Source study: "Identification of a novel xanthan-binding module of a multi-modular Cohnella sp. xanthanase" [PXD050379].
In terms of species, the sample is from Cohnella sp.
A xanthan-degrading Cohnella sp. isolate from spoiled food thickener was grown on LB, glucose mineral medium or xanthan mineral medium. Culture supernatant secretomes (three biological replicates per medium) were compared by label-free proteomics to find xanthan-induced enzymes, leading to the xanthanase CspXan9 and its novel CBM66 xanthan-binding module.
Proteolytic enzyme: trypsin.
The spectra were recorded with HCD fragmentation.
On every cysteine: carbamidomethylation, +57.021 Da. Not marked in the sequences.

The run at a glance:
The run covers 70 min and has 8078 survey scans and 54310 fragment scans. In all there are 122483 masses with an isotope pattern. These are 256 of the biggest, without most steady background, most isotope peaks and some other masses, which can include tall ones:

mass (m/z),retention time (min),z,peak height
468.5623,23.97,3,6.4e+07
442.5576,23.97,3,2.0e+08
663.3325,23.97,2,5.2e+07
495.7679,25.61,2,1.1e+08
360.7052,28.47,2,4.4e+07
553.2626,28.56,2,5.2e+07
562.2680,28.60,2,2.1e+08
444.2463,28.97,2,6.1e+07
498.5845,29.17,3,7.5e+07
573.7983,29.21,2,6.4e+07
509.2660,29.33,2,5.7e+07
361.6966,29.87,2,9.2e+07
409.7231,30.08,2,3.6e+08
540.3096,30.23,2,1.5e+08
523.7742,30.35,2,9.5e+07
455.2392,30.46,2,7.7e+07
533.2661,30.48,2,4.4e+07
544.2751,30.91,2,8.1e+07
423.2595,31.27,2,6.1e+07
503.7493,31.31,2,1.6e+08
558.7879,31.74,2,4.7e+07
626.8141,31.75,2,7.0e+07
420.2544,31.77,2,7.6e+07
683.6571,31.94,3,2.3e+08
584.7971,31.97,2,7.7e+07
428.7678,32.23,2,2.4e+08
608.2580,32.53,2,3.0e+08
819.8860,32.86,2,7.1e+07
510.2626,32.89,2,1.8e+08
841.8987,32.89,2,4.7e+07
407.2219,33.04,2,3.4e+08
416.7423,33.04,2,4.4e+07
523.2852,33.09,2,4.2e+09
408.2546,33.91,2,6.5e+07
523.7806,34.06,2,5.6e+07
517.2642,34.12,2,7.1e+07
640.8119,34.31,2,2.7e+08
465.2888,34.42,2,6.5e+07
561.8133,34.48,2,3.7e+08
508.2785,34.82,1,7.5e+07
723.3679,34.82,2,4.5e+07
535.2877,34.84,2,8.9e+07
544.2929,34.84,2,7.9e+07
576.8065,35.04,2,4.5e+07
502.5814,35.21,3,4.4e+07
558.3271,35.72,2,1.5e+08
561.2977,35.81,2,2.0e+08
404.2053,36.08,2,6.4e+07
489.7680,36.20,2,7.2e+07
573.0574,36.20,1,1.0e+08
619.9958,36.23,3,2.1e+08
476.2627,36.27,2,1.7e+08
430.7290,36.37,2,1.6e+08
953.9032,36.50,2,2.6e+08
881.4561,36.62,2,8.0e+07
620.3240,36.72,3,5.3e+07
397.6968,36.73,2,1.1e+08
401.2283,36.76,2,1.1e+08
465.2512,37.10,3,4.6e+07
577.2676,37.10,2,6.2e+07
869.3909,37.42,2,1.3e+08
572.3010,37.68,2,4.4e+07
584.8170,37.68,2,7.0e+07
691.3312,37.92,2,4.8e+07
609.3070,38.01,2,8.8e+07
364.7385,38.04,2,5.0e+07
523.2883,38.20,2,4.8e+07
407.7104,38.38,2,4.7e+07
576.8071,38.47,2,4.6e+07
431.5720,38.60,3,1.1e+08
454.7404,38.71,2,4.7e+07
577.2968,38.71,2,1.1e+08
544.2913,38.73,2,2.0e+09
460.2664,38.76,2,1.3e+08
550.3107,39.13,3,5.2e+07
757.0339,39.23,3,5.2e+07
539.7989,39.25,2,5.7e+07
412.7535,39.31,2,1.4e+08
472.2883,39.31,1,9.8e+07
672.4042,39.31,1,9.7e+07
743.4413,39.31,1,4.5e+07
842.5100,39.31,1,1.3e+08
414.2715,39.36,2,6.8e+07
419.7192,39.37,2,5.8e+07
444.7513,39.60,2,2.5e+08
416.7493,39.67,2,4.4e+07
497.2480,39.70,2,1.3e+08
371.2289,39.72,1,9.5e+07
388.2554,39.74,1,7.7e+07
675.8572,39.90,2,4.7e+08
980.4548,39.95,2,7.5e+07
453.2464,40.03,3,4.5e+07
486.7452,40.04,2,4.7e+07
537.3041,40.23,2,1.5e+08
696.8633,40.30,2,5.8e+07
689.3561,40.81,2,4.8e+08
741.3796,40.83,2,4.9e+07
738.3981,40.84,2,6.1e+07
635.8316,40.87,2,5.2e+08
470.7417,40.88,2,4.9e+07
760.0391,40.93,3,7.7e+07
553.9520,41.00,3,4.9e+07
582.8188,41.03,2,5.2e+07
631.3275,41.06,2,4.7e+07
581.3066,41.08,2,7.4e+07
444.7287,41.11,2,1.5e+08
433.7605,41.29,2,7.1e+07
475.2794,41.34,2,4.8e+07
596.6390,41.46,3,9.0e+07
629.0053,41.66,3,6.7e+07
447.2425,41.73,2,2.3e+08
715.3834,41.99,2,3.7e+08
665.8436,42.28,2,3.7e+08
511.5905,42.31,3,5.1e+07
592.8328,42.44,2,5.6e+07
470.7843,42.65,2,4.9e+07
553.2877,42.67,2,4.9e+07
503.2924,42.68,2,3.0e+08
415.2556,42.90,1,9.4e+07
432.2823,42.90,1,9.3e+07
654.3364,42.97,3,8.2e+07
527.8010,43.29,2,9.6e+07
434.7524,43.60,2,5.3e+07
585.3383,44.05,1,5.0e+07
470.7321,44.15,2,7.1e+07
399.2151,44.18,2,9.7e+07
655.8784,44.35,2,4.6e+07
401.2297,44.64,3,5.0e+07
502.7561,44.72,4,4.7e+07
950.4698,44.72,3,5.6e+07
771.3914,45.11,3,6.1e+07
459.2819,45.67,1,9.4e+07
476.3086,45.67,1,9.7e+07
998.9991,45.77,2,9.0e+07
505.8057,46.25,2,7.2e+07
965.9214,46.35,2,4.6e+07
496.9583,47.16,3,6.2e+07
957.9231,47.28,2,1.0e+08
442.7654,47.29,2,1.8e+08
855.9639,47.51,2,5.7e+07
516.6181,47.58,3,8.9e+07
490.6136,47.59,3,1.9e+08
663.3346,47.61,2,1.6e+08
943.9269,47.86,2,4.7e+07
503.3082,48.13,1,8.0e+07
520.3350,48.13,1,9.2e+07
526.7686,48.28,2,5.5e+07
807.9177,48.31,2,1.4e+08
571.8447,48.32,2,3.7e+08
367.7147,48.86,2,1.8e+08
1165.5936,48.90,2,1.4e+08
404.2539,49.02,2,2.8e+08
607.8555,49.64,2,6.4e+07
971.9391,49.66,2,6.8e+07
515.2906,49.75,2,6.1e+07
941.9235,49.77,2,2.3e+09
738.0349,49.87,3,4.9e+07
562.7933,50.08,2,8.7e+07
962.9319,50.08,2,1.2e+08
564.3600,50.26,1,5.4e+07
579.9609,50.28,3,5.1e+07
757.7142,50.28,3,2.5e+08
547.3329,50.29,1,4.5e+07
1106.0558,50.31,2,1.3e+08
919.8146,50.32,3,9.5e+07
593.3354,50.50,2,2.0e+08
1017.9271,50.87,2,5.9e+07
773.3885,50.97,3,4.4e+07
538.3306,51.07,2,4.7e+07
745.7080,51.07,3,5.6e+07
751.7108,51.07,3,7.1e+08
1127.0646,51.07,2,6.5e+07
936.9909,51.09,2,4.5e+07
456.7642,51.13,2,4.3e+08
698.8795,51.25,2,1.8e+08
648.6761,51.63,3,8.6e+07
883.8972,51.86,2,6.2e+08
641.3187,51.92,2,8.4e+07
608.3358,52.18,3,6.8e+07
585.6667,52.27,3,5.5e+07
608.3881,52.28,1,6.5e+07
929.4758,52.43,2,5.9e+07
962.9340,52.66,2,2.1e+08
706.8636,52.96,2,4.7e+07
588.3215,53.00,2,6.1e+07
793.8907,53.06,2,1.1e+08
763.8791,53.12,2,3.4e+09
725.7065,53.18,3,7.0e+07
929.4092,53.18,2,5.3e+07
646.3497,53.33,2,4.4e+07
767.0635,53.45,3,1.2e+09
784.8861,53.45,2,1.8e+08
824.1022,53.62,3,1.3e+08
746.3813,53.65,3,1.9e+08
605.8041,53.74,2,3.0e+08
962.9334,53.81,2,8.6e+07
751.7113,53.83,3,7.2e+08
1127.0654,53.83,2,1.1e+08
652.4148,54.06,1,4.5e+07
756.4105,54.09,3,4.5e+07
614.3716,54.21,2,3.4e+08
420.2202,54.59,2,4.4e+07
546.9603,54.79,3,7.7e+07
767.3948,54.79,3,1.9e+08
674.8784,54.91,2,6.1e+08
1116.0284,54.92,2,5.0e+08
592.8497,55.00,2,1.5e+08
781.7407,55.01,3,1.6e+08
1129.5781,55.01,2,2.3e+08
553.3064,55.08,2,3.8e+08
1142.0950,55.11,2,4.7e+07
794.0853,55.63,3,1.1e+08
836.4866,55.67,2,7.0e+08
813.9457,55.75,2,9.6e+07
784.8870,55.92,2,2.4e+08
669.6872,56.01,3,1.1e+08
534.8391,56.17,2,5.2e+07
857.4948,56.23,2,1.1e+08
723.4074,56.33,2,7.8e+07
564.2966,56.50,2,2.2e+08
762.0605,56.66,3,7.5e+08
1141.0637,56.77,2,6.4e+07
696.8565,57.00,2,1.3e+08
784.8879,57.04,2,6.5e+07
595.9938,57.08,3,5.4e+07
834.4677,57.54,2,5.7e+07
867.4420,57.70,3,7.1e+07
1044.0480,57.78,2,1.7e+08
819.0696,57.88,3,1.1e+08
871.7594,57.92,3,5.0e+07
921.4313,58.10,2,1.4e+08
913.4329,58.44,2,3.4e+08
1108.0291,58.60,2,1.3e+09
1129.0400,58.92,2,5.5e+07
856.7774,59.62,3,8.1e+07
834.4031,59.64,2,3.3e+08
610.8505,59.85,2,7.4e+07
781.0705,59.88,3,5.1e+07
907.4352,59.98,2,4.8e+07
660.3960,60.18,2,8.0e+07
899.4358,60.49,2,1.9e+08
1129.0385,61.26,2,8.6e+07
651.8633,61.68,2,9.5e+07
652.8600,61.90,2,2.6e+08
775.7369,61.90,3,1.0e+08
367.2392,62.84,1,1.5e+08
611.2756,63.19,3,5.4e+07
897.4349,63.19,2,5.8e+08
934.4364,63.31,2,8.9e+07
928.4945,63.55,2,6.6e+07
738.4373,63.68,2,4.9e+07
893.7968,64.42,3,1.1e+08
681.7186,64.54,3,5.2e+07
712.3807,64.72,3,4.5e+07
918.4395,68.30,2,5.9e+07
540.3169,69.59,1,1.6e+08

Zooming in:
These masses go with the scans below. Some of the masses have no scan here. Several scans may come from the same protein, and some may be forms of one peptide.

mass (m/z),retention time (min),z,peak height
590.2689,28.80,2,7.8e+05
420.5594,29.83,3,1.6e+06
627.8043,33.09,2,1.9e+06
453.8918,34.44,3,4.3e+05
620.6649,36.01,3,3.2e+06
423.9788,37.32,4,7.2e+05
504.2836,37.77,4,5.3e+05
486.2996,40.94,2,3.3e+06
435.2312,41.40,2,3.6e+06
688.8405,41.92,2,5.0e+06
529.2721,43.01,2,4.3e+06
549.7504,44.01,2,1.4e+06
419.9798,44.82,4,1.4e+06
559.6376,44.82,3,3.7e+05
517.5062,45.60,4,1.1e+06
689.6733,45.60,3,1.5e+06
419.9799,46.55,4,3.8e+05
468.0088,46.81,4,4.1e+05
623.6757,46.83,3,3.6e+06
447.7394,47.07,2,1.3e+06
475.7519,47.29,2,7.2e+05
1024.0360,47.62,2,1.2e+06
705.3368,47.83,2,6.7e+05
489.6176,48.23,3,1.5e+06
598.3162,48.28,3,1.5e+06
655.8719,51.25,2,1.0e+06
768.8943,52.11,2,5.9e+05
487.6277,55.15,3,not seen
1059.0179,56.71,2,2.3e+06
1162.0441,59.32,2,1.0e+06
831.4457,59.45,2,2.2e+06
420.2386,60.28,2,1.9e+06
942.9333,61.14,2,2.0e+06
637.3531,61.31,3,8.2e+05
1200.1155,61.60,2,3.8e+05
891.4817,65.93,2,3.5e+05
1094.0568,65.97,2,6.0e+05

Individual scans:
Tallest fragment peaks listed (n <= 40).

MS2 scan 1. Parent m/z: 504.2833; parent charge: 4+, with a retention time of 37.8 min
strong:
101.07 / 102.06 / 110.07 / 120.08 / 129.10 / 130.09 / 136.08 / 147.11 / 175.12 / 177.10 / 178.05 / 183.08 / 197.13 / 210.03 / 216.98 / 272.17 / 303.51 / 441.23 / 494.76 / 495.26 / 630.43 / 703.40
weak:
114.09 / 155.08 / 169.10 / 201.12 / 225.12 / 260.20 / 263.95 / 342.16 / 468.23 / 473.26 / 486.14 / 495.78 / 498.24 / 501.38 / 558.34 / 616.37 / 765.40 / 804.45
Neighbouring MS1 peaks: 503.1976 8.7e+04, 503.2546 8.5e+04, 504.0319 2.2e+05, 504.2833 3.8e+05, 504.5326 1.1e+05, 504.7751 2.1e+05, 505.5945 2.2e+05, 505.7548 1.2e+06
Peptide call: HFGVSNQKPM[Oxidation]QIELLKK with an M+1 precursor
Confidence: 85%
What each peak is: immonium Q at 101.07, immonium E at 102.06, immonium H at 110.07, immonium F at 120.08, y1-18 at 129.10, y1-17 at 130.09, y1 at 147.11, b3 at 342.16, b4 at 441.23, y4 at 501.38, y9^2 at 558.34, y5 at 630.43

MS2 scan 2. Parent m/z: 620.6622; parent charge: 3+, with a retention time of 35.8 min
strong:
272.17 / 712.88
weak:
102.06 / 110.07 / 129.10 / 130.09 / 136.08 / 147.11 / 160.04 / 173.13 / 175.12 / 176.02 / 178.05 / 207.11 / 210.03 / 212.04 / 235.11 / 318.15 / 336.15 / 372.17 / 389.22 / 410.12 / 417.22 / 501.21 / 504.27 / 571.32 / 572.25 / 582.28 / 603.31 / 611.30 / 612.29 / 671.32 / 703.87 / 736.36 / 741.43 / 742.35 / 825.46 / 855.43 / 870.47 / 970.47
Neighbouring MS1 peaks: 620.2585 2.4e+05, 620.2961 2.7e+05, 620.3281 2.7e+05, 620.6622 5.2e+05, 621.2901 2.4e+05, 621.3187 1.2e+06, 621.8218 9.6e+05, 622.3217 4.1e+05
Peptide call: YATVPSVSQAPAASERPK with an M+1 precursor
Confidence: 60%
What each peak is: immonium E at 102.06, y1-18 at 129.10, y1-17 at 130.09, immonium Y at 136.08, y1 at 147.11, a2 at 207.11, b2 at 235.11, b3-18 at 318.15, b3 at 336.15, b4-18 at 417.22, y14-18^2 at 703.87, y14^2 at 712.88

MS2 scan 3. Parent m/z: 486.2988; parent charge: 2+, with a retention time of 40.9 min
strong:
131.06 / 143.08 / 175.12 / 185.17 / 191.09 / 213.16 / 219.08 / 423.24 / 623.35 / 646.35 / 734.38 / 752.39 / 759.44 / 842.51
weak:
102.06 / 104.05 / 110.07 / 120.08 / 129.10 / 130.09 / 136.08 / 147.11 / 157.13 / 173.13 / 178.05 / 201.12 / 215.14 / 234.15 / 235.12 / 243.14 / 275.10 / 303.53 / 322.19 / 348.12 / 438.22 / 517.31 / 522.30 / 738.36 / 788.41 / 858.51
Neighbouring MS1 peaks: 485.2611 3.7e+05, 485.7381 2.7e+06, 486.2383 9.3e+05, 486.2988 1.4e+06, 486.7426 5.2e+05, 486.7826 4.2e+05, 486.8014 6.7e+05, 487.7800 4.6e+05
Peptide call: IVIEQTIR
Confidence: 99%
What each peak is: immonium E at 102.06, y1 at 175.12, a2 at 185.17, b2 at 213.16, y4 at 517.31, y5 at 646.35, y6 at 759.44, y7 at 858.51

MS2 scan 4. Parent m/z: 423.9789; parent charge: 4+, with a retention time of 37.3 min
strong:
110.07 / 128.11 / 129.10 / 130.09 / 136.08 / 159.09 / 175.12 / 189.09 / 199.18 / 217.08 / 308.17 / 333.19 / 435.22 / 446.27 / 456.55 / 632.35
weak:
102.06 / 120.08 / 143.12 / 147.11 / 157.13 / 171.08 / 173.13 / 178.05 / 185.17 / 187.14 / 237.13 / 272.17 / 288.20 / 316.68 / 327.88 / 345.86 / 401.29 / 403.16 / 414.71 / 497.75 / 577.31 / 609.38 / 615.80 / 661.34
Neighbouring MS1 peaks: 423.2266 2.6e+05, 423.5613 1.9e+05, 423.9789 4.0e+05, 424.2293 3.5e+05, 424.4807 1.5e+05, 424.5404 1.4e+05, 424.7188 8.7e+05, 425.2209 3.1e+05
Peptide call: LLVHGSDGASM[Oxidation]AHLLR
Confidence: 90%
What each peak is: immonium H at 110.07, y1 at 175.12, a2 at 199.18, y2 at 288.20, y3 at 401.29, y13^3 at 456.55, y5 at 609.38, y12^2 at 615.80

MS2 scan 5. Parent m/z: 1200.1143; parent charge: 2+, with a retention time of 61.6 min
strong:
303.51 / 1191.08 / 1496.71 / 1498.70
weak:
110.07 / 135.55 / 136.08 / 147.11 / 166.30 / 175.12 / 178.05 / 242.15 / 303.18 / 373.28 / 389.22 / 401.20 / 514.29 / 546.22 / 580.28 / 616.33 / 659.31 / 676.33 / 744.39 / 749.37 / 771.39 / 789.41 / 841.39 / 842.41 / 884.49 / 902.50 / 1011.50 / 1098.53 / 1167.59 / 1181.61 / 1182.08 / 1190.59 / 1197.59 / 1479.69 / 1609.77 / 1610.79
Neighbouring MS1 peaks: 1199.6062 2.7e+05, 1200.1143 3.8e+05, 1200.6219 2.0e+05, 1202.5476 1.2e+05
Peptide call: IQFTADLLPSDVSGINFYNQR with an M+1 precursor
Confidence: 99%
What each peak is: immonium Y at 136.08, y1 at 175.12, b2 at 242.15, y2 at 303.18, b3 at 389.22, y4 at 580.28, b6-17 at 659.31, b6 at 676.33, b7-18 at 771.39, b7 at 789.41, y6 at 841.39, b8-18 at 884.49, b8 at 902.50, y8 at 1011.50, y9 at 1098.53, parent-18^2 at 1190.59, parent-17^2 at 1191.08, y10 at 1197.59, y13-17 at 1479.69, y13 at 1496.71

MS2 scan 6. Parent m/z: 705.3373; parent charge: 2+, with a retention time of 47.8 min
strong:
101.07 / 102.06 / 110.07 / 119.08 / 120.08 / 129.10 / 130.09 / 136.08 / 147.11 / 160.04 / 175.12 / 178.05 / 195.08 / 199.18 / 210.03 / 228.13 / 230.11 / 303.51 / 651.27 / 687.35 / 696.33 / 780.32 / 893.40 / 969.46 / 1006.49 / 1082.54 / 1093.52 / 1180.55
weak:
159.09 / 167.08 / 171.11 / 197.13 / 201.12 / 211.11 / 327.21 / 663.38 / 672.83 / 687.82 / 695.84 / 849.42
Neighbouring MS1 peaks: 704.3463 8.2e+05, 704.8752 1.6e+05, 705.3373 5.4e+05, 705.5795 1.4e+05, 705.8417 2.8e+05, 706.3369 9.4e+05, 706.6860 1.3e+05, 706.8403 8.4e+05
Peptide call: TQSSLLESMEER
Confidence: 99%
What each peak is: immonium Q at 101.07, immonium E at 102.06, y1 at 175.12, b2 at 230.11, y5 at 651.27, parent-18^2 at 696.33, y6 at 780.32, y7 at 893.40, y8 at 1006.49, y9 at 1093.52, y10 at 1180.55

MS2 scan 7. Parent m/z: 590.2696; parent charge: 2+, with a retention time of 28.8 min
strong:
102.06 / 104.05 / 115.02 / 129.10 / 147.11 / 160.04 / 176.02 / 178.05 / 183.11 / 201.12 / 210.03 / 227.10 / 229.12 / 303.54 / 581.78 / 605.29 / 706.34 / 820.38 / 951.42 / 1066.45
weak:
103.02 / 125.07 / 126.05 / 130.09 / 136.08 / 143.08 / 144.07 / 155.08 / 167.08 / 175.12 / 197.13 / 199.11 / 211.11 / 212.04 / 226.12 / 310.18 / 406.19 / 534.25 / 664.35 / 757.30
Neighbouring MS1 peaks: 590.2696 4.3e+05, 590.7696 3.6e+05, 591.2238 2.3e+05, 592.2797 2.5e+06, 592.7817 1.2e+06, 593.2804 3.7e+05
Peptide call: LDMNTAQGSDK
Confidence: 99%
What each peak is: immonium M at 104.05, y1-18 at 129.10, y1-17 at 130.09, y1 at 147.11, a2 at 201.12, b2-18 at 211.11, b2 at 229.12, y4 at 406.19, y5 at 534.25, y6 at 605.29, y7 at 706.34, y8 at 820.38, y9 at 951.42, y10 at 1066.45

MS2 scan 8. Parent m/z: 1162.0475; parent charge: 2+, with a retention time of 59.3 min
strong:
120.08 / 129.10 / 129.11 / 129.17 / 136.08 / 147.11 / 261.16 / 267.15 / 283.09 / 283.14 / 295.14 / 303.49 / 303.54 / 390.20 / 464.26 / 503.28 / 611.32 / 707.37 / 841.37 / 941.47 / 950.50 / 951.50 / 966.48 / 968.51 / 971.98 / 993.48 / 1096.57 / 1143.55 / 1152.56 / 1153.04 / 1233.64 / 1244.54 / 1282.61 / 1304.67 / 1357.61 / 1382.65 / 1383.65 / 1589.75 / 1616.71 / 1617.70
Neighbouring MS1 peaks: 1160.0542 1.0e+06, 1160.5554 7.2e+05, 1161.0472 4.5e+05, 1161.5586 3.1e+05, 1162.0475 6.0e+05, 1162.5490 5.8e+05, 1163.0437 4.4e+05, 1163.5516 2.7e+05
Peptide call: FFETDADLTSEDPLEFPGYK with an M+2 precursor
Confidence: 90%
What each peak is: immonium F at 120.08, y1-18 at 129.10, immonium Y at 136.08, y1 at 147.11, a2 at 267.15, b2 at 295.14, y4 at 464.26, y5 at 611.32, y8 at 950.50, y8+i at 951.50, y12 at 1382.65, y12+i at 1383.65

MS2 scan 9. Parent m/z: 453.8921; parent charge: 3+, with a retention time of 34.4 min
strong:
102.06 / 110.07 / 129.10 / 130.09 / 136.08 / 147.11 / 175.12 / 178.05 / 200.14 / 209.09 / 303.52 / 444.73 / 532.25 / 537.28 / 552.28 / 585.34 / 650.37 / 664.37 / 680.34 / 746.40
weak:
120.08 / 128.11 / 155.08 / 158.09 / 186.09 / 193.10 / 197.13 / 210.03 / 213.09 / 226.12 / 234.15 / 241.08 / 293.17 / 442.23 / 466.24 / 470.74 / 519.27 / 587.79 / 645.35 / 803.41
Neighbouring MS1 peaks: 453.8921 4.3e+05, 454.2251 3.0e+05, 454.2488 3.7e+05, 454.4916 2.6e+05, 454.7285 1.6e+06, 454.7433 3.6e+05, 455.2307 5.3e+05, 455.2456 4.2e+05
Peptide call: ANAYGHGAVWSAR
Confidence: 99%
What each peak is: immonium H at 110.07, immonium Y at 136.08, a2 at 158.09, y1 at 175.12, b2 at 186.09, y8^2 at 442.23, y9^2 at 470.74, y4 at 519.27, y10^2 at 552.28, y11^2 at 587.79, y7 at 746.40

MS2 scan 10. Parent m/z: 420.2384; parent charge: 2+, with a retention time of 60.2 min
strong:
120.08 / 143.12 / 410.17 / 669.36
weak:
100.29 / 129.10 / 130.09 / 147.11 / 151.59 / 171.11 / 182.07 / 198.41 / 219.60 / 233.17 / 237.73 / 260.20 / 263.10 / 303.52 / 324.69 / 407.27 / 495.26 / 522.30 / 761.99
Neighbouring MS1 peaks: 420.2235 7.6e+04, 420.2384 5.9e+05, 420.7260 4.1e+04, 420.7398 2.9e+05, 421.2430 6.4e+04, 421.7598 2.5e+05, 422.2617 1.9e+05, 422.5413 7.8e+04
Peptide call: GLFDFIK
Confidence: 98%
What each peak is: immonium F at 120.08, y1-18 at 129.10, y1-17 at 130.09, a2 at 143.12, y1 at 147.11, b2 at 171.11, y2 at 260.20, internal FD at 263.10, y3 at 407.27, internal FDF at 410.17, y4 at 522.30, y5 at 669.36

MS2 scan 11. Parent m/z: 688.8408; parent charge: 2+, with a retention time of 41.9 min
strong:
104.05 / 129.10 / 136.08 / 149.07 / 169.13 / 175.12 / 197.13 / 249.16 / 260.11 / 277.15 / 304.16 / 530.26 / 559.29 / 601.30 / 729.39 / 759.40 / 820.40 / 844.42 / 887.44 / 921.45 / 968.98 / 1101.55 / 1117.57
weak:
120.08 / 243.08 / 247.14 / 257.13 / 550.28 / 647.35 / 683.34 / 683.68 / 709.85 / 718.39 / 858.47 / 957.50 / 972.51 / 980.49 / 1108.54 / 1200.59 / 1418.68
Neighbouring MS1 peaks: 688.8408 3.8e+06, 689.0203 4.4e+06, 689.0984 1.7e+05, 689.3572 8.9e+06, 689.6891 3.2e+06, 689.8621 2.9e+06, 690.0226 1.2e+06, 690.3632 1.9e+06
Peptide call: MQPVTGTMNIER
Confidence: 90%
What each peak is: immonium M at 104.05, y1 at 175.12, b2-17 at 243.08, b2 at 260.11, y2 at 304.16, y10-18^2 at 550.28, y10^2 at 559.29, y7 at 820.40, y8 at 921.45, y10 at 1117.57
Probably mixed in: KYGGAAVAFDQIDKAPEER/3 at m/z 689.02, with y4 at 530.26, y5 at 601.30, b7 at 647.35, b8 at 718.39, y6 at 729.39, y7 at 844.42, y8 at 957.50, b10 at 980.49, b11 at 1108.54, y10 at 1200.59

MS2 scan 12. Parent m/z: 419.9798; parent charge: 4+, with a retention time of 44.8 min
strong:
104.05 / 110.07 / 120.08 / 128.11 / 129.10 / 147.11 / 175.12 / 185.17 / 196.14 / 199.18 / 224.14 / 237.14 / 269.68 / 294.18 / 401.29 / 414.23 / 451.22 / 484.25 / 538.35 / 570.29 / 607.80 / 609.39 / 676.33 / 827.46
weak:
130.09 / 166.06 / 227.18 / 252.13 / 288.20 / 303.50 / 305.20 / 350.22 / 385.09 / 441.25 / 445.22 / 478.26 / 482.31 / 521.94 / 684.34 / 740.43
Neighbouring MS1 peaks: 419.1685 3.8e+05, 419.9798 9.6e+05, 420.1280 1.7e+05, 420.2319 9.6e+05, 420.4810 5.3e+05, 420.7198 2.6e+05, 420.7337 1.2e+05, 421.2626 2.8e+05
Against scan 4, the neutral mass is about 16.00 Da lighter. Shared peaks include scan 4's y1, y2, y3 and y5. Moved by the same mass, divided by the ion's charge: scan 4's y12^2 to 607.80, y13^3 to 451.22.
Peptide call: LLVHGSDGASMAHLLR
Confidence: 99%
What each peak is: immonium M at 104.05, immonium H at 110.07, y1 at 175.12, a2 at 199.18, b2 at 227.18, internal VH at 237.14, y4^2 at 269.68, y2 at 288.20, y5^2 at 305.20, internal LVH at 350.22, y3 at 401.29, y7^2 at 414.23, y13^3 at 451.22, y9^2 at 478.26, y14^3 at 484.25, y15^3 at 521.94, y4 at 538.35, y11-18^2 at 570.29, y12^2 at 607.80, y5 at 609.39, y13^2 at 676.33, y6 at 740.43, y7 at 827.46

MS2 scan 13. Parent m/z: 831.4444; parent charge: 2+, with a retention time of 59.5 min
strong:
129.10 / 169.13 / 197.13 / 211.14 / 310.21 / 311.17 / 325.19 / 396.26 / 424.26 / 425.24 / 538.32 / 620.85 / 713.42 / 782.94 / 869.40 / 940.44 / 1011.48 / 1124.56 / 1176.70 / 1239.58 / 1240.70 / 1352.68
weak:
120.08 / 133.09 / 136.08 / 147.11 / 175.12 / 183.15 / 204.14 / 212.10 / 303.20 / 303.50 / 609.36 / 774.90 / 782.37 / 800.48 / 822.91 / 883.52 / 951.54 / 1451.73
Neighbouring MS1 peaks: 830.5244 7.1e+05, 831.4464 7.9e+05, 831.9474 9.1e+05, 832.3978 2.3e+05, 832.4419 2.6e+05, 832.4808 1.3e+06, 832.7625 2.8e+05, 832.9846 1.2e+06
Peptide call: IPVIDLAASYDELSR
Confidence: 99%
What each peak is: immonium Y at 136.08, y1 at 175.12, a2 at 183.15, b2 at 211.14, b3 at 310.21, internal PVID at 425.24, b5 at 538.32, internal PVIDLA at 609.36, y14^2 at 774.90, y6 at 782.37, y7 at 869.40, y8 at 940.44, y9 at 1011.48, y10 at 1124.56, y11 at 1239.58, y12 at 1352.68, y13 at 1451.73

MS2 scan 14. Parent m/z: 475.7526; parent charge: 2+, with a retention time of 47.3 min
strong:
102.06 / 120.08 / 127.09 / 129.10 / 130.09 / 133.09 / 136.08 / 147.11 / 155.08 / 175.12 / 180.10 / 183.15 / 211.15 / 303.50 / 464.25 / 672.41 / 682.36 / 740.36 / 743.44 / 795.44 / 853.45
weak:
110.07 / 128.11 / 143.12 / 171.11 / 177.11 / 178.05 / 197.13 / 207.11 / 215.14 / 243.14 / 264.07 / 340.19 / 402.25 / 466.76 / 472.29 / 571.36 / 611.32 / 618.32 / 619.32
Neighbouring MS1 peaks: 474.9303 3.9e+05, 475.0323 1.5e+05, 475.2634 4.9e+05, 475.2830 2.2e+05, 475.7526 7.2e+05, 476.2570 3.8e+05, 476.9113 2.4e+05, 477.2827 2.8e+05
Peptide call: PLEFPGYK
Confidence: 99%
What each peak is: immonium E at 102.06, immonium F at 120.08, internal PG-28 at 127.09, y1-18 at 129.10, y1-17 at 130.09, immonium Y at 136.08, y1 at 147.11, internal PG at 155.08, a2 at 183.15, b2 at 211.15, internal LE-28 at 215.14, internal LE at 243.14, b3 at 340.19, y4 at 464.25, y5 at 611.32, y6 at 740.36, y7 at 853.45

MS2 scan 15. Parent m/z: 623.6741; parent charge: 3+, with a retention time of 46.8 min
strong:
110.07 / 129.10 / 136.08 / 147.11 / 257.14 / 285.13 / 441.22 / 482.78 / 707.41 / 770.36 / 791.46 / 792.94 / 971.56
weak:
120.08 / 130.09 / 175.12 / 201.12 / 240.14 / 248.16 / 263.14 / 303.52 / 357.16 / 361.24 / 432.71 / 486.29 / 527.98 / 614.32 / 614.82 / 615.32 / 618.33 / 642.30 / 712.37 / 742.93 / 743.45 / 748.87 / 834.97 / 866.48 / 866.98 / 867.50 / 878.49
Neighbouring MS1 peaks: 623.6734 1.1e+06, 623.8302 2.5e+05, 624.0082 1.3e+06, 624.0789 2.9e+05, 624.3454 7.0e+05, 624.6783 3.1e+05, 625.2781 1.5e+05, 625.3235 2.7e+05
Peptide call: HFGVSNQKPMQIELLK
Confidence: 99%
What each peak is: immonium H at 110.07, immonium F at 120.08, y1-18 at 129.10, y1-17 at 130.09, y1 at 147.11, a2 at 257.14, b2 at 285.13, internal PMQ at 357.16, b4 at 441.22, b6 at 642.30, internal PMQIEL at 712.37, b13^2 at 748.87, b7 at 770.36, y14^2 at 792.94, y15^2 at 866.48, y15^2+i at 866.98, y8 at 971.56

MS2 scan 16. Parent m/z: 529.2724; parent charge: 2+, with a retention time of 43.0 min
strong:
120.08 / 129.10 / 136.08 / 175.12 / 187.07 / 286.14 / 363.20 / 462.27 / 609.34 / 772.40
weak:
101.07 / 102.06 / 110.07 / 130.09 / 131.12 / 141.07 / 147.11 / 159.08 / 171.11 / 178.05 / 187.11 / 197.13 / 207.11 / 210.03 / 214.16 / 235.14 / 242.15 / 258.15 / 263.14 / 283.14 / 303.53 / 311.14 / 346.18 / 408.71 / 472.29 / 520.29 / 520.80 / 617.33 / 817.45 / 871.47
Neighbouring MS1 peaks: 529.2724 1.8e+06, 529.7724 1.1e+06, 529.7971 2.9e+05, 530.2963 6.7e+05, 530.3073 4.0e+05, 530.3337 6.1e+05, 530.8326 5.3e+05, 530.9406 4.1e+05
Peptide call: ADVYFVSTR
Confidence: 99%
What each peak is: immonium F at 120.08, immonium Y at 136.08, a2 at 159.08, y1 at 175.12, b2 at 187.07, internal VS at 187.11, internal VY-28 at 235.14, a3 at 258.15, internal VY at 263.14, internal YF-28 at 283.14, b3 at 286.14, internal YF at 311.14, y3-17 at 346.18, y3 at 363.20, y4 at 462.27, y5 at 609.34, y6 at 772.40, y7 at 871.47

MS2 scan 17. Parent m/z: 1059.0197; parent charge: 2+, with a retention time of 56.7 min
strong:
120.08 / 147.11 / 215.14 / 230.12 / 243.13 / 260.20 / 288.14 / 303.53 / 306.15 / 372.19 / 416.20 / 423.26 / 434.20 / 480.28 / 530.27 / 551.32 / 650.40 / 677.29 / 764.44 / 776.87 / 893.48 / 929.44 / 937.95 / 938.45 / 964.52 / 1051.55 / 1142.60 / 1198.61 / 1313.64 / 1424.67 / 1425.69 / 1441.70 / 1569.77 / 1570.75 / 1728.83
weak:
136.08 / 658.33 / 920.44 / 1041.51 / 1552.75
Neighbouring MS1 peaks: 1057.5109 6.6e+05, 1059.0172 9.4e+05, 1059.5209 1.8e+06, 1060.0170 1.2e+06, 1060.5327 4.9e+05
Peptide call: EIFGTQQDFSAENVAGYLK
Confidence: 99%
What each peak is: immonium F at 120.08, immonium Y at 136.08, y1 at 147.11, a2 at 215.14, internal TQ at 230.12, b2 at 243.13, y2 at 260.20, internal FGT-18 at 288.14, internal FGT at 306.15, b3-18 at 372.19, y3 at 423.26, internal FGTQ at 434.20, y4 at 480.28, b5-18 at 530.27, y5 at 551.32, y6 at 650.40, b6-18 at 658.33, y7 at 764.44, y14-17^2 at 776.87, y8 at 893.48, y17-17^2 at 929.44, y17^2 at 937.95, y17^2+i at 938.45, y9 at 964.52, y10 at 1051.55, y11 at 1198.61, y12 at 1313.64, y13-17 at 1424.67, y13 at 1441.70, y14-17 at 1552.75, y14 at 1569.77

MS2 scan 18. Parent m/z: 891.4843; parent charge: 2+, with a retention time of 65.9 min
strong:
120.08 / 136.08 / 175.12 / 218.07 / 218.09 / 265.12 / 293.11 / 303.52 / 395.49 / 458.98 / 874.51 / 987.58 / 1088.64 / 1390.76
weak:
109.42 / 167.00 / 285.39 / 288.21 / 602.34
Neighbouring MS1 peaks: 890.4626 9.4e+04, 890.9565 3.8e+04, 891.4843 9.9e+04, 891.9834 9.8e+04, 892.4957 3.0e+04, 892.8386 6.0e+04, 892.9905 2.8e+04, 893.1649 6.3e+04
Peptide call: YEVSNTTIAIAW[Dioxidation]LLR
Confidence: 80%
What each peak is: immonium Y at 136.08, y1 at 175.12, a2 at 265.12, y2 at 288.21, b2 at 293.11, y4-17 at 602.34, y7 at 874.51, y8 at 987.58, y9 at 1088.64, y12 at 1390.76

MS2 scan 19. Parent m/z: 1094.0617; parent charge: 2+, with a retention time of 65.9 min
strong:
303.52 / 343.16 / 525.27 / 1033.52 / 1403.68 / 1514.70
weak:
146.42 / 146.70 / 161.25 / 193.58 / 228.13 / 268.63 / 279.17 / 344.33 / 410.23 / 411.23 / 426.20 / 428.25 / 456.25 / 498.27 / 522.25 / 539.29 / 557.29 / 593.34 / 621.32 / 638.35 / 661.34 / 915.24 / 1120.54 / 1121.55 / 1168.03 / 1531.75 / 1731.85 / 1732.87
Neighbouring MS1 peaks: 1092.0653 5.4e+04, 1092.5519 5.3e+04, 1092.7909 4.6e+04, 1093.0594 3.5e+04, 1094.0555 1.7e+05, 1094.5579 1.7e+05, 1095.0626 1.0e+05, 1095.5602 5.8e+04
Peptide call: LNDITVQPWSPFQYGFFK
Confidence: 90%
What each peak is: b2 at 228.13, b3 at 343.16, a4 at 428.25, b4 at 456.25, y4 at 498.27, b5-18 at 539.29, b5 at 557.29, b6-18 at 638.35, y5 at 661.34, y8 at 1033.52, y9 at 1120.54, y9+i at 1121.55, y11 at 1403.68, y12-17 at 1514.70, y12 at 1531.75, y14 at 1731.85, y14+i at 1732.87

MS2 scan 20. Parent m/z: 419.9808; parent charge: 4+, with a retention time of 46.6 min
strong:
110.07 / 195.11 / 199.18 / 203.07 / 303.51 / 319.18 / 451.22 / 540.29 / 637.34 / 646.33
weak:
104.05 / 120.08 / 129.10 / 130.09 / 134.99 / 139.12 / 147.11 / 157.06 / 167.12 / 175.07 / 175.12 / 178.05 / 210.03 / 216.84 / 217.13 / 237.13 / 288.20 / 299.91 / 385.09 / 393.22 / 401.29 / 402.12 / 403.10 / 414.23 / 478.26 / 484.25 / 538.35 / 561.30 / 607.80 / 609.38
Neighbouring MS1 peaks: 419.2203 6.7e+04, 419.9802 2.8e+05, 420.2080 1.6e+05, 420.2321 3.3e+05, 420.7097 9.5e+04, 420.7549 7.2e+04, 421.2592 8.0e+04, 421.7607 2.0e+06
Same precursor as scan 12, but 2 min later. The peaks in common include that scan's y3, y4, y5, y7^2, y9^2, y12^2, y13^3 and y14^3.
Peptide call: LLVHGSDGASMAHLLR
Confidence: 99%
What each peak is: immonium M at 104.05, immonium H at 110.07, internal SD-28 at 175.07, y1 at 175.12, a2 at 199.18, internal SD at 203.07, internal VH at 237.13, y2 at 288.20, y9^3 at 319.18, y3 at 401.29, y7^2 at 414.23, y13^3 at 451.22, y9^2 at 478.26, y14^3 at 484.25, y4 at 538.35, y12^2 at 607.80, y5 at 609.38

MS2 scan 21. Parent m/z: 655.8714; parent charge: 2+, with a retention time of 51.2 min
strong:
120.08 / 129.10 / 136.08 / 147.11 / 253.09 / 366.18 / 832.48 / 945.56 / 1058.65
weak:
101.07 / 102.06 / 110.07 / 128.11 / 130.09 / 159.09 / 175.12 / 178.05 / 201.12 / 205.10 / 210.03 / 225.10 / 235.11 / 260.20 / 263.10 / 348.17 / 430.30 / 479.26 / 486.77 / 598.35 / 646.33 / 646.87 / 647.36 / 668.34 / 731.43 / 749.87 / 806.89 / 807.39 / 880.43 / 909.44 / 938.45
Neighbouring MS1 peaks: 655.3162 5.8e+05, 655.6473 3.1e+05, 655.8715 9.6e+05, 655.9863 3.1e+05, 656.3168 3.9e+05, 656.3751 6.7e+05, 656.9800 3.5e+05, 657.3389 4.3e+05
Peptide call: DHILTSVDGILK
Confidence: 99%
What each peak is: immonium H at 110.07, y1-18 at 129.10, y1-17 at 130.09, y1 at 147.11, a2 at 225.10, b2 at 253.09, y2 at 260.20, b3-18 at 348.17, b3 at 366.18, y4 at 430.30, b4 at 479.26, parent-17^2 at 647.36, y7 at 731.43, y8 at 832.48, b9 at 938.45, y9 at 945.56, y10 at 1058.65

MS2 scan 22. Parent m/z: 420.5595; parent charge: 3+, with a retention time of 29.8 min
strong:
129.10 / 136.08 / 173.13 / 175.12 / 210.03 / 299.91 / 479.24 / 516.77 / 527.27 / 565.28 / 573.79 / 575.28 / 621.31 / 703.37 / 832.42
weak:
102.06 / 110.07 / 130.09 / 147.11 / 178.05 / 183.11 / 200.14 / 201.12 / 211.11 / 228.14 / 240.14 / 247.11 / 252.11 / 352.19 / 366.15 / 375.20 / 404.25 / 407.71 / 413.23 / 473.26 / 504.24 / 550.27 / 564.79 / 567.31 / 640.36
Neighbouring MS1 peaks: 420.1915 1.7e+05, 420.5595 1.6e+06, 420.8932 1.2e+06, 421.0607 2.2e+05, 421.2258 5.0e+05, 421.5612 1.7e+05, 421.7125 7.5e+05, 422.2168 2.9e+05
Peptide call: INSLEKAEAER
Confidence: 99%
What each peak is: immonium E at 102.06, internal SL-28 at 173.13, y1 at 175.12, internal SL-18 at 183.11, a2 at 200.14, internal SL at 201.12, b2-17 at 211.11, b2 at 228.14, y6^2 at 352.19, y3 at 375.20, y7-18^2 at 407.71, y8^2 at 473.26, y4 at 504.24, y9^2 at 516.77, y10-18^2 at 564.79, y10-17^2 at 565.28, y10^2 at 573.79, y5 at 575.28, y6 at 703.37, y7 at 832.42

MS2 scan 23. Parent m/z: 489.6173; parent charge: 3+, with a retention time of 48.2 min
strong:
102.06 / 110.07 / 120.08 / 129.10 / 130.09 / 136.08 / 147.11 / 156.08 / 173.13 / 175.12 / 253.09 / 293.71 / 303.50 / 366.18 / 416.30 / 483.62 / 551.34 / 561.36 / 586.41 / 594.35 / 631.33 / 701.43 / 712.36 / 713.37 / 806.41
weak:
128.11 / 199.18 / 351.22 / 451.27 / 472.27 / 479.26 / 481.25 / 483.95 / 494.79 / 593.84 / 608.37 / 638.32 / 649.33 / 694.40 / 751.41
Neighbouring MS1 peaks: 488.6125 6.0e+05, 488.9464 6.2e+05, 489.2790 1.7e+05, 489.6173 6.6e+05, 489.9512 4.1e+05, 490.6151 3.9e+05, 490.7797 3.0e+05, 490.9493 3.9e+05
Relative to scan 21, this peptide measures about 156.10 Da heavier. Shared peaks include that scan's b2, b3 and b4. Moved by the same mass: scan 21's y2 to 416.30 (y3 here), y4 to 586.41 (y5 here).
Peptide call: DHILTSVDGILKR
Confidence: 99%
What each peak is: immonium H at 110.07, y1 at 175.12, b2 at 253.09, y5^2 at 293.71, y6^2 at 351.22, b3 at 366.18, y3 at 416.30, a4 at 451.27, b4 at 479.26, parent-18^3 at 483.62, parent-17^3 at 483.95, y9^2 at 494.79, y10^2 at 551.34, y5 at 586.41, b6-18 at 649.33, y6 at 701.43

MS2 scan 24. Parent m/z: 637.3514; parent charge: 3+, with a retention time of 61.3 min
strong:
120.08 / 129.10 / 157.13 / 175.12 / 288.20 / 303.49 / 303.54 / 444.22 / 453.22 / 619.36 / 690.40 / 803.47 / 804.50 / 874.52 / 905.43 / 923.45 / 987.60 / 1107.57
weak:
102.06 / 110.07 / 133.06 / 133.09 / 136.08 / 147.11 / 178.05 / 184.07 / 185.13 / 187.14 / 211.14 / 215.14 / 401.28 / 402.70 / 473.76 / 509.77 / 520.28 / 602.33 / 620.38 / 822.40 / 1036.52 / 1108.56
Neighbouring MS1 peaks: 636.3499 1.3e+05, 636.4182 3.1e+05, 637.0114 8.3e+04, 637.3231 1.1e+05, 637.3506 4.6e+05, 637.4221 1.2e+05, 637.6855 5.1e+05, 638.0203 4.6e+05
Peptide call: KYEVSNTTIAIAW[Dioxidation]LLR
Confidence: 90%
What each peak is: immonium E at 102.06, immonium Y at 136.08, internal IA-28 at 157.13, y1 at 175.12, internal IA at 185.13, internal TI-28 at 187.14, internal TI at 215.14, y2 at 288.20, y3 at 401.28, b7-18^2 at 402.70, b8-18^2 at 453.22, b9-18^2 at 509.77, b4 at 520.28, y4-17 at 602.33, y4 at 619.36, y5 at 690.40, y6 at 803.47, b7 at 822.40, y7 at 874.52, b8-18 at 905.43, b8 at 923.45, y8 at 987.60, b9 at 1036.52, b10 at 1107.57

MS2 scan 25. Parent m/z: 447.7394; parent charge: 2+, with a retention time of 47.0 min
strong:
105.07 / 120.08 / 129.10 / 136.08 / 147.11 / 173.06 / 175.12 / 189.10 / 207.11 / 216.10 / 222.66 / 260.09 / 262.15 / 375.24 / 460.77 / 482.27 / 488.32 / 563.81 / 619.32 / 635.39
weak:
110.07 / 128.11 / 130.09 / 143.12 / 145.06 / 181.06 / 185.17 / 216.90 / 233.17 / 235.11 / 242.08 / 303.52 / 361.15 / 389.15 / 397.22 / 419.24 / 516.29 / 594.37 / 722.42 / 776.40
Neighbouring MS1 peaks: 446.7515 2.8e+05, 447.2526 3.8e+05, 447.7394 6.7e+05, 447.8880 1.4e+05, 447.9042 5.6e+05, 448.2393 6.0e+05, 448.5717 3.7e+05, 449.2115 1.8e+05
Peptide call: DGSFLLSR
Confidence: 99%
What each peak is: immonium F at 120.08, a2 at 145.06, b2 at 173.06, y1 at 175.12, internal SF-28 at 207.11, internal SF at 235.11, b3-18 at 242.08, b3 at 260.09, y2 at 262.15, y3 at 375.24, b4-18 at 389.15, y4 at 488.32, y5 at 635.39, y6 at 722.42

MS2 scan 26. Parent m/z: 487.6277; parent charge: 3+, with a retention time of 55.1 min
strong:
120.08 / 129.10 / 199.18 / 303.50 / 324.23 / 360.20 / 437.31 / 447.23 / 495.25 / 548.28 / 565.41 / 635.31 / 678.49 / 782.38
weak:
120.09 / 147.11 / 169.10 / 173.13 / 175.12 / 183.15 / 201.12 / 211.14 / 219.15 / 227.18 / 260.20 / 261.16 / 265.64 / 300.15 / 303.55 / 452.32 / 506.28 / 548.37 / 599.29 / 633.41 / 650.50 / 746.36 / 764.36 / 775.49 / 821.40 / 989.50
Peptide call: KLPLLLFSTSGGAR with an M+1 precursor
Confidence: 99%
What each peak is: immonium F at 120.08, y1 at 175.12, internal LP-28 at 183.15, internal LL-28 at 199.18, internal LP at 211.14, internal LL at 227.18, internal LF at 261.16, y6-18^2 at 265.64, internal LPL at 324.23, y4 at 360.20, internal LPLL at 437.31, y5 at 447.23, b4 at 452.32, y6 at 548.28, b5 at 565.41, y7 at 635.31, a6 at 650.50, b6 at 678.49, y8-18 at 764.36, y8 at 782.38

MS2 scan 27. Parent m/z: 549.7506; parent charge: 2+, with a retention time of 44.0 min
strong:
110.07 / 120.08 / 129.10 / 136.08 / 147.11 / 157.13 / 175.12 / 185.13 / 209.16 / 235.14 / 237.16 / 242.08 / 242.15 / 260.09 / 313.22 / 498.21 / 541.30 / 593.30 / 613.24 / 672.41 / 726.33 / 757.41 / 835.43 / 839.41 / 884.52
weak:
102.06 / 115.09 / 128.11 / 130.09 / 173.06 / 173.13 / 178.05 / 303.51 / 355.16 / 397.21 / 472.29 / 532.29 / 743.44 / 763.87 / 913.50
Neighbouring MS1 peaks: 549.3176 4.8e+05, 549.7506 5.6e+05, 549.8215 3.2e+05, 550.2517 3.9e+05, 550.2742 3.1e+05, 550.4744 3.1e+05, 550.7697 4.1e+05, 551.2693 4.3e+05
Peptide call: DGSILDYCR
Confidence: 99%
What each peak is: immonium Y at 136.08, b2 at 173.06, y1 at 175.12, b3-18 at 242.08, b3 at 260.09, b4-18 at 355.16, y3 at 498.21, y4 at 613.24, y5 at 726.33, y6 at 839.41

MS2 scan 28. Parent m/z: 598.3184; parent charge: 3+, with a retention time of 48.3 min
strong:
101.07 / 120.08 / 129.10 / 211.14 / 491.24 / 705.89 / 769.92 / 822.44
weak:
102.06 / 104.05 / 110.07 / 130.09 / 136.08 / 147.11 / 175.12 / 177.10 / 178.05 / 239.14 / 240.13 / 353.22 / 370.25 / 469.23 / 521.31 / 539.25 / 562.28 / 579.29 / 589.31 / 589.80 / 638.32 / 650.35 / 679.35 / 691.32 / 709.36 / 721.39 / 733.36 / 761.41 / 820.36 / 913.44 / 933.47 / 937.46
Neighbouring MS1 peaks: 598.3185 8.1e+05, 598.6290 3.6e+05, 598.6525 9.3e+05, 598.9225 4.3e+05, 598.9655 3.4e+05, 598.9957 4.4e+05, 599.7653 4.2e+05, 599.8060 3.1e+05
Peptide call: QKLPDNFQTAEFNLK
Confidence: 90%
What each peak is: a1 at 101.07, immonium E at 102.06, immonium F at 120.08, y1-18 at 129.10, y1-17 at 130.09, y1 at 147.11, b2-17 at 240.13, b3-17 at 353.22, b3 at 370.25, y4 at 521.31, y5 at 650.35, b6-17 at 679.35, y6 at 721.39, y7 at 822.44, y8-17 at 933.47
Probably mixed in: EHDVFDTMEEAGMQR/3 at m/z 598.92, with y1 at 175.12, y4 at 491.24, y5 at 562.28, y6 at 691.32, y7 at 820.36

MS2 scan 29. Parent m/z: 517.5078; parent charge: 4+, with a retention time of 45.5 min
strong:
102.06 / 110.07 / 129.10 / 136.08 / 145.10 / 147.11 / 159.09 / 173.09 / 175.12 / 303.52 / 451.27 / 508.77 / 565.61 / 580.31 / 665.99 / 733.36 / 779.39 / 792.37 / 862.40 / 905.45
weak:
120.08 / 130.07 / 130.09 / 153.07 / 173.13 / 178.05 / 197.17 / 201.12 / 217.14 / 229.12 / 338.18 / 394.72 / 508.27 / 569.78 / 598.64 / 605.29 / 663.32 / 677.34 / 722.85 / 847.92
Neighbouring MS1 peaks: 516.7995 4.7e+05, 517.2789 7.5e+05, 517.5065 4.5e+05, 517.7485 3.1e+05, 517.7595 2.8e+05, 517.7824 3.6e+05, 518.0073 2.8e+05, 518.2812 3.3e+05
Peptide call: ASDVHLTREEWYEIYR
Confidence: 99%
What each peak is: immonium E at 102.06, immonium H at 110.07, immonium Y at 136.08, immonium W at 159.09, y1 at 175.12, y2 at 338.18, y3 at 451.27, y12^3 at 565.61, b10^2 at 569.78, y4 at 580.31, y13^3 at 598.64, y9-18^2 at 663.32, y15^3 at 665.99, y10^2 at 722.85, y11^2 at 779.39, y12^2 at 847.92

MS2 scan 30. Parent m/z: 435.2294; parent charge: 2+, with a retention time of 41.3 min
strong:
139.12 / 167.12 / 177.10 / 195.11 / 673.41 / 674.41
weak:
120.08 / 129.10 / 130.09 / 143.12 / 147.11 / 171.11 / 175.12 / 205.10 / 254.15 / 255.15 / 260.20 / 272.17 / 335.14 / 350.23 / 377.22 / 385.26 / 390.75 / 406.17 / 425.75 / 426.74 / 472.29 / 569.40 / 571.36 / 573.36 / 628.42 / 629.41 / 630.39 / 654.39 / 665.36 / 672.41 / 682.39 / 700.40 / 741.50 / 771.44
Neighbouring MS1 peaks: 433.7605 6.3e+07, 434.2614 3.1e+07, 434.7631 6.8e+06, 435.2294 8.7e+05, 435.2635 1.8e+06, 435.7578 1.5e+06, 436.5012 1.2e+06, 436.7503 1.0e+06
Peptide call: GFGNYALK
Confidence: 45%
What each peak is: immonium F at 120.08, y1-18 at 129.10, y1-17 at 130.09, y1 at 147.11, a2 at 177.10, b2 at 205.10, y2 at 260.20, y6 at 665.36

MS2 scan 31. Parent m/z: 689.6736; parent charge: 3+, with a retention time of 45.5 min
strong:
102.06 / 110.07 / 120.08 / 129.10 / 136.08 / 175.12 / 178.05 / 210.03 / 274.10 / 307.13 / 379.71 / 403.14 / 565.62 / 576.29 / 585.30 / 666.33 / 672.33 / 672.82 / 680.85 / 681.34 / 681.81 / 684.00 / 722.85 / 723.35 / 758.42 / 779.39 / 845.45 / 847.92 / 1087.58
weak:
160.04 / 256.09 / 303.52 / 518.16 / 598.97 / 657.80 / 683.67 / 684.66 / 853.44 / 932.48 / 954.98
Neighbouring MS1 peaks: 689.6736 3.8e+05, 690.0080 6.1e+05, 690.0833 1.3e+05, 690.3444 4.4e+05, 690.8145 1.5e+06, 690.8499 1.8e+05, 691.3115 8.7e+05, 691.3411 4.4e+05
Same neutral mass as scan 29, at another charge and at about the same time. Shared peaks include scan 29's y1, y10^2, y11^2 and y12^2.
Peptide call: ASDVHLTREEWYEIYR
Confidence: 90%
What each peak is: immonium E at 102.06, immonium H at 110.07, immonium Y at 136.08, y1 at 175.12, b3-18 at 256.09, b3 at 274.10, y9^2 at 672.33, parent-18^3 at 683.67, parent-17^3 at 684.00, y10^2 at 722.85, y11^2 at 779.39, y12^2 at 847.92, y14^2 at 954.98

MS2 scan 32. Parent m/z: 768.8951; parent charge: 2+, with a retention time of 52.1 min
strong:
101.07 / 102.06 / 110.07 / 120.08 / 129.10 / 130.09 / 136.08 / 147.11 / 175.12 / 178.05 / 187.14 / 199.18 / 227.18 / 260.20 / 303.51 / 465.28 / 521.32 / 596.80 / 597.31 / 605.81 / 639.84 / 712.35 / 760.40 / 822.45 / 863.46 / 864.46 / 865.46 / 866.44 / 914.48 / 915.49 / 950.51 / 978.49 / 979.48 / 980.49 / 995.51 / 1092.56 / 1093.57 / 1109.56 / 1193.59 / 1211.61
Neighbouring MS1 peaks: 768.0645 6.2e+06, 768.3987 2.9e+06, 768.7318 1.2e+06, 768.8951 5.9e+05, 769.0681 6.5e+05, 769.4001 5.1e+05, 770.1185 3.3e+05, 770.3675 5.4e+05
Relative to scan 28, the neutral mass is about 256.16 Da lighter. Recurring here: scan 28's y1, y4 and y7.
Peptide call: LPDNFQTAEFNLK
Confidence: 99%
What each peak is: immonium Q at 101.07, immonium E at 102.06, immonium F at 120.08, y1-18 at 129.10, y1-17 at 130.09, y1 at 147.11, y2 at 260.20, y4 at 521.32, y10-18^2 at 597.31, y12^2 at 712.35, y7 at 822.45, y10-18 at 1193.59, y10 at 1211.61

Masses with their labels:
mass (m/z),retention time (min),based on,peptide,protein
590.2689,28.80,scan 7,LDMNTAQGSDK,ABC transporter substrate-binding protein (A0ABT6TJ64)
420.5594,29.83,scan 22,INSLEKAEAER,Aldo/keto reductase family oxidoreductase (A0ABT6TSR2)
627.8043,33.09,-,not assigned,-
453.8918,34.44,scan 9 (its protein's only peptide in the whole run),ANAYGHGAVWSAR,alr (rests on one peptide)
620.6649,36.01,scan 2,YATVPSVSQAPAASERPK with an M+1 precursor (uncertain),"accD, if the peptide is right"
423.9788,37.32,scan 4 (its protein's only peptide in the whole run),LLVHGSDGASM[Oxidation]AHLLR,Thiamine-binding protein (A0ABT6THK3) (rests on one peptide)
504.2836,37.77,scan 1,HFGVSNQKPM[Oxidation]QIELLKK with an M+1 precursor,Aldo/keto reductase family oxidoreductase (A0ABT6TSR2)
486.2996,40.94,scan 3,IVIEQTIR,accD
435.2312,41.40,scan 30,GFGNYALK (only a guess),"SPFH domain-containing protein (A0ABT6TU78), if the peptide is right"
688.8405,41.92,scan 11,MQPVTGTMNIER,Aldo/keto reductase family oxidoreductase (A0ABT6TSR2)
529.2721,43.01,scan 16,ADVYFVSTR,SPFH domain-containing protein (A0ABT6TU78)
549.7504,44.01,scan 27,DGSILDYCR,Aldo/keto reductase family oxidoreductase (A0ABT6TSR2)
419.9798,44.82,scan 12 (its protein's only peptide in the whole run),LLVHGSDGASMAHLLR,Thiamine-binding protein (A0ABT6THK3) (rests on one peptide)
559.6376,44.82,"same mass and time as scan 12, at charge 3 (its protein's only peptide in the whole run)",LLVHGSDGASMAHLLR,Thiamine-binding protein (A0ABT6THK3) (rests on one peptide)
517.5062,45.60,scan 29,ASDVHLTREEWYEIYR,Aldo/keto reductase family oxidoreductase (A0ABT6TSR2)
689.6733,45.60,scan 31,ASDVHLTREEWYEIYR,Aldo/keto reductase family oxidoreductase (A0ABT6TSR2)
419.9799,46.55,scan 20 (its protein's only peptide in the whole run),LLVHGSDGASMAHLLR,Thiamine-binding protein (A0ABT6THK3) (rests on one peptide)
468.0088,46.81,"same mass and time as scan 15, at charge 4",HFGVSNQKPMQIELLK,Aldo/keto reductase family oxidoreductase (A0ABT6TSR2)
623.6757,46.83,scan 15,HFGVSNQKPMQIELLK,Aldo/keto reductase family oxidoreductase (A0ABT6TSR2)
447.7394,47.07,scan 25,DGSFLLSR,ABC transporter substrate-binding protein (A0ABT6TJ64)
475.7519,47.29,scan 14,PLEFPGYK,accD
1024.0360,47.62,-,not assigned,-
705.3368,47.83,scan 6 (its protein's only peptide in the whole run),TQSSLLESMEER,MoxR family ATPase (A0ABT6TPW6) (rests on one peptide)
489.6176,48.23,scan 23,DHILTSVDGILKR,Aldo/keto reductase family oxidoreductase (A0ABT6TSR2)
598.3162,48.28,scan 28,QKLPDNFQTAEFNLK,accD
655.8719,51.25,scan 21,DHILTSVDGILK,Aldo/keto reductase family oxidoreductase (A0ABT6TSR2)
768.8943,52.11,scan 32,LPDNFQTAEFNLK,accD
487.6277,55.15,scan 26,KLPLLLFSTSGGAR with an M+1 precursor,accD
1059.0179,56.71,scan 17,EIFGTQQDFSAENVAGYLK,SPFH domain-containing protein (A0ABT6TU78)
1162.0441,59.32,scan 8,FFETDADLTSEDPLEFPGYK with an M+2 precursor,accD
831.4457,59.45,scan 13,IPVIDLAASYDELSR,SPFH domain-containing protein (A0ABT6TU78)
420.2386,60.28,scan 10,GLFDFIK,SPFH domain-containing protein (A0ABT6TU78)
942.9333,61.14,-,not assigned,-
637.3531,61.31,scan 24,KYEVSNTTIAIAW[Dioxidation]LLR,Aldo/keto reductase family oxidoreductase (A0ABT6TSR2)
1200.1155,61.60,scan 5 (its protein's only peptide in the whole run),IQFTADLLPSDVSGINFYNQR with an M+1 precursor,MoxR family ATPase (A0ABT6TPW6) (rests on one peptide)
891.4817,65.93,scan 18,YEVSNTTIAIAW[Dioxidation]LLR (uncertain),"Aldo/keto reductase family oxidoreductase (A0ABT6TSR2), if the peptide is right"
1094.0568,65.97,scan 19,LNDITVQPWSPFQYGFFK,Aldo/keto reductase family oxidoreductase (A0ABT6TSR2)

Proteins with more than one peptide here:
- Scans 1, 11, 15, 19, 21, 22, 23, 24, 27, 29 and 31: 10 peptides of Aldo/keto reductase family oxidoreductase (KB449_33520, A0ABT6TSR2, Cohnella hashimotonis). These scans cover residues 23-33, 93-105, 143-159, 197-223, 245-260, 265-276 and 283-298 of its 305 residues. Scan 18 may belong here too.
- Scans 3, 8, 14, 26, 28 and 32: 6 peptides of Acetyl-coenzyme A carboxylase carboxyl transferase subunit beta (accD, A0ABT6TE13, Cohnella hashimotonis). These scans cover residues 82-101, 162-175 and 240-262 of its 295 residues. Scan 2 may belong here too.
- Scans 5 and 6: 2 peptides of MoxR family ATPase (KB449_28345, A0ABT6TPW6, Cohnella hashimotonis). These scans cover residues 70-90 and 118-129 of its 320 residues.
- Scans 7 and 25: 2 peptides of ABC transporter substrate-binding protein (KB449_18000, A0ABT6TJ64, Cohnella hashimotonis). These scans cover residues 94-104 and 146-153 of its 365 residues.
- Scans 10, 13, 16 and 17: 4 peptides of SPFH domain-containing protein (KB449_36050, A0ABT6TU78, Cohnella hashimotonis). These scans cover residues 2-8, 92-100, 144-162 and 178-192 of its 364 residues. Scan 30 may belong here too.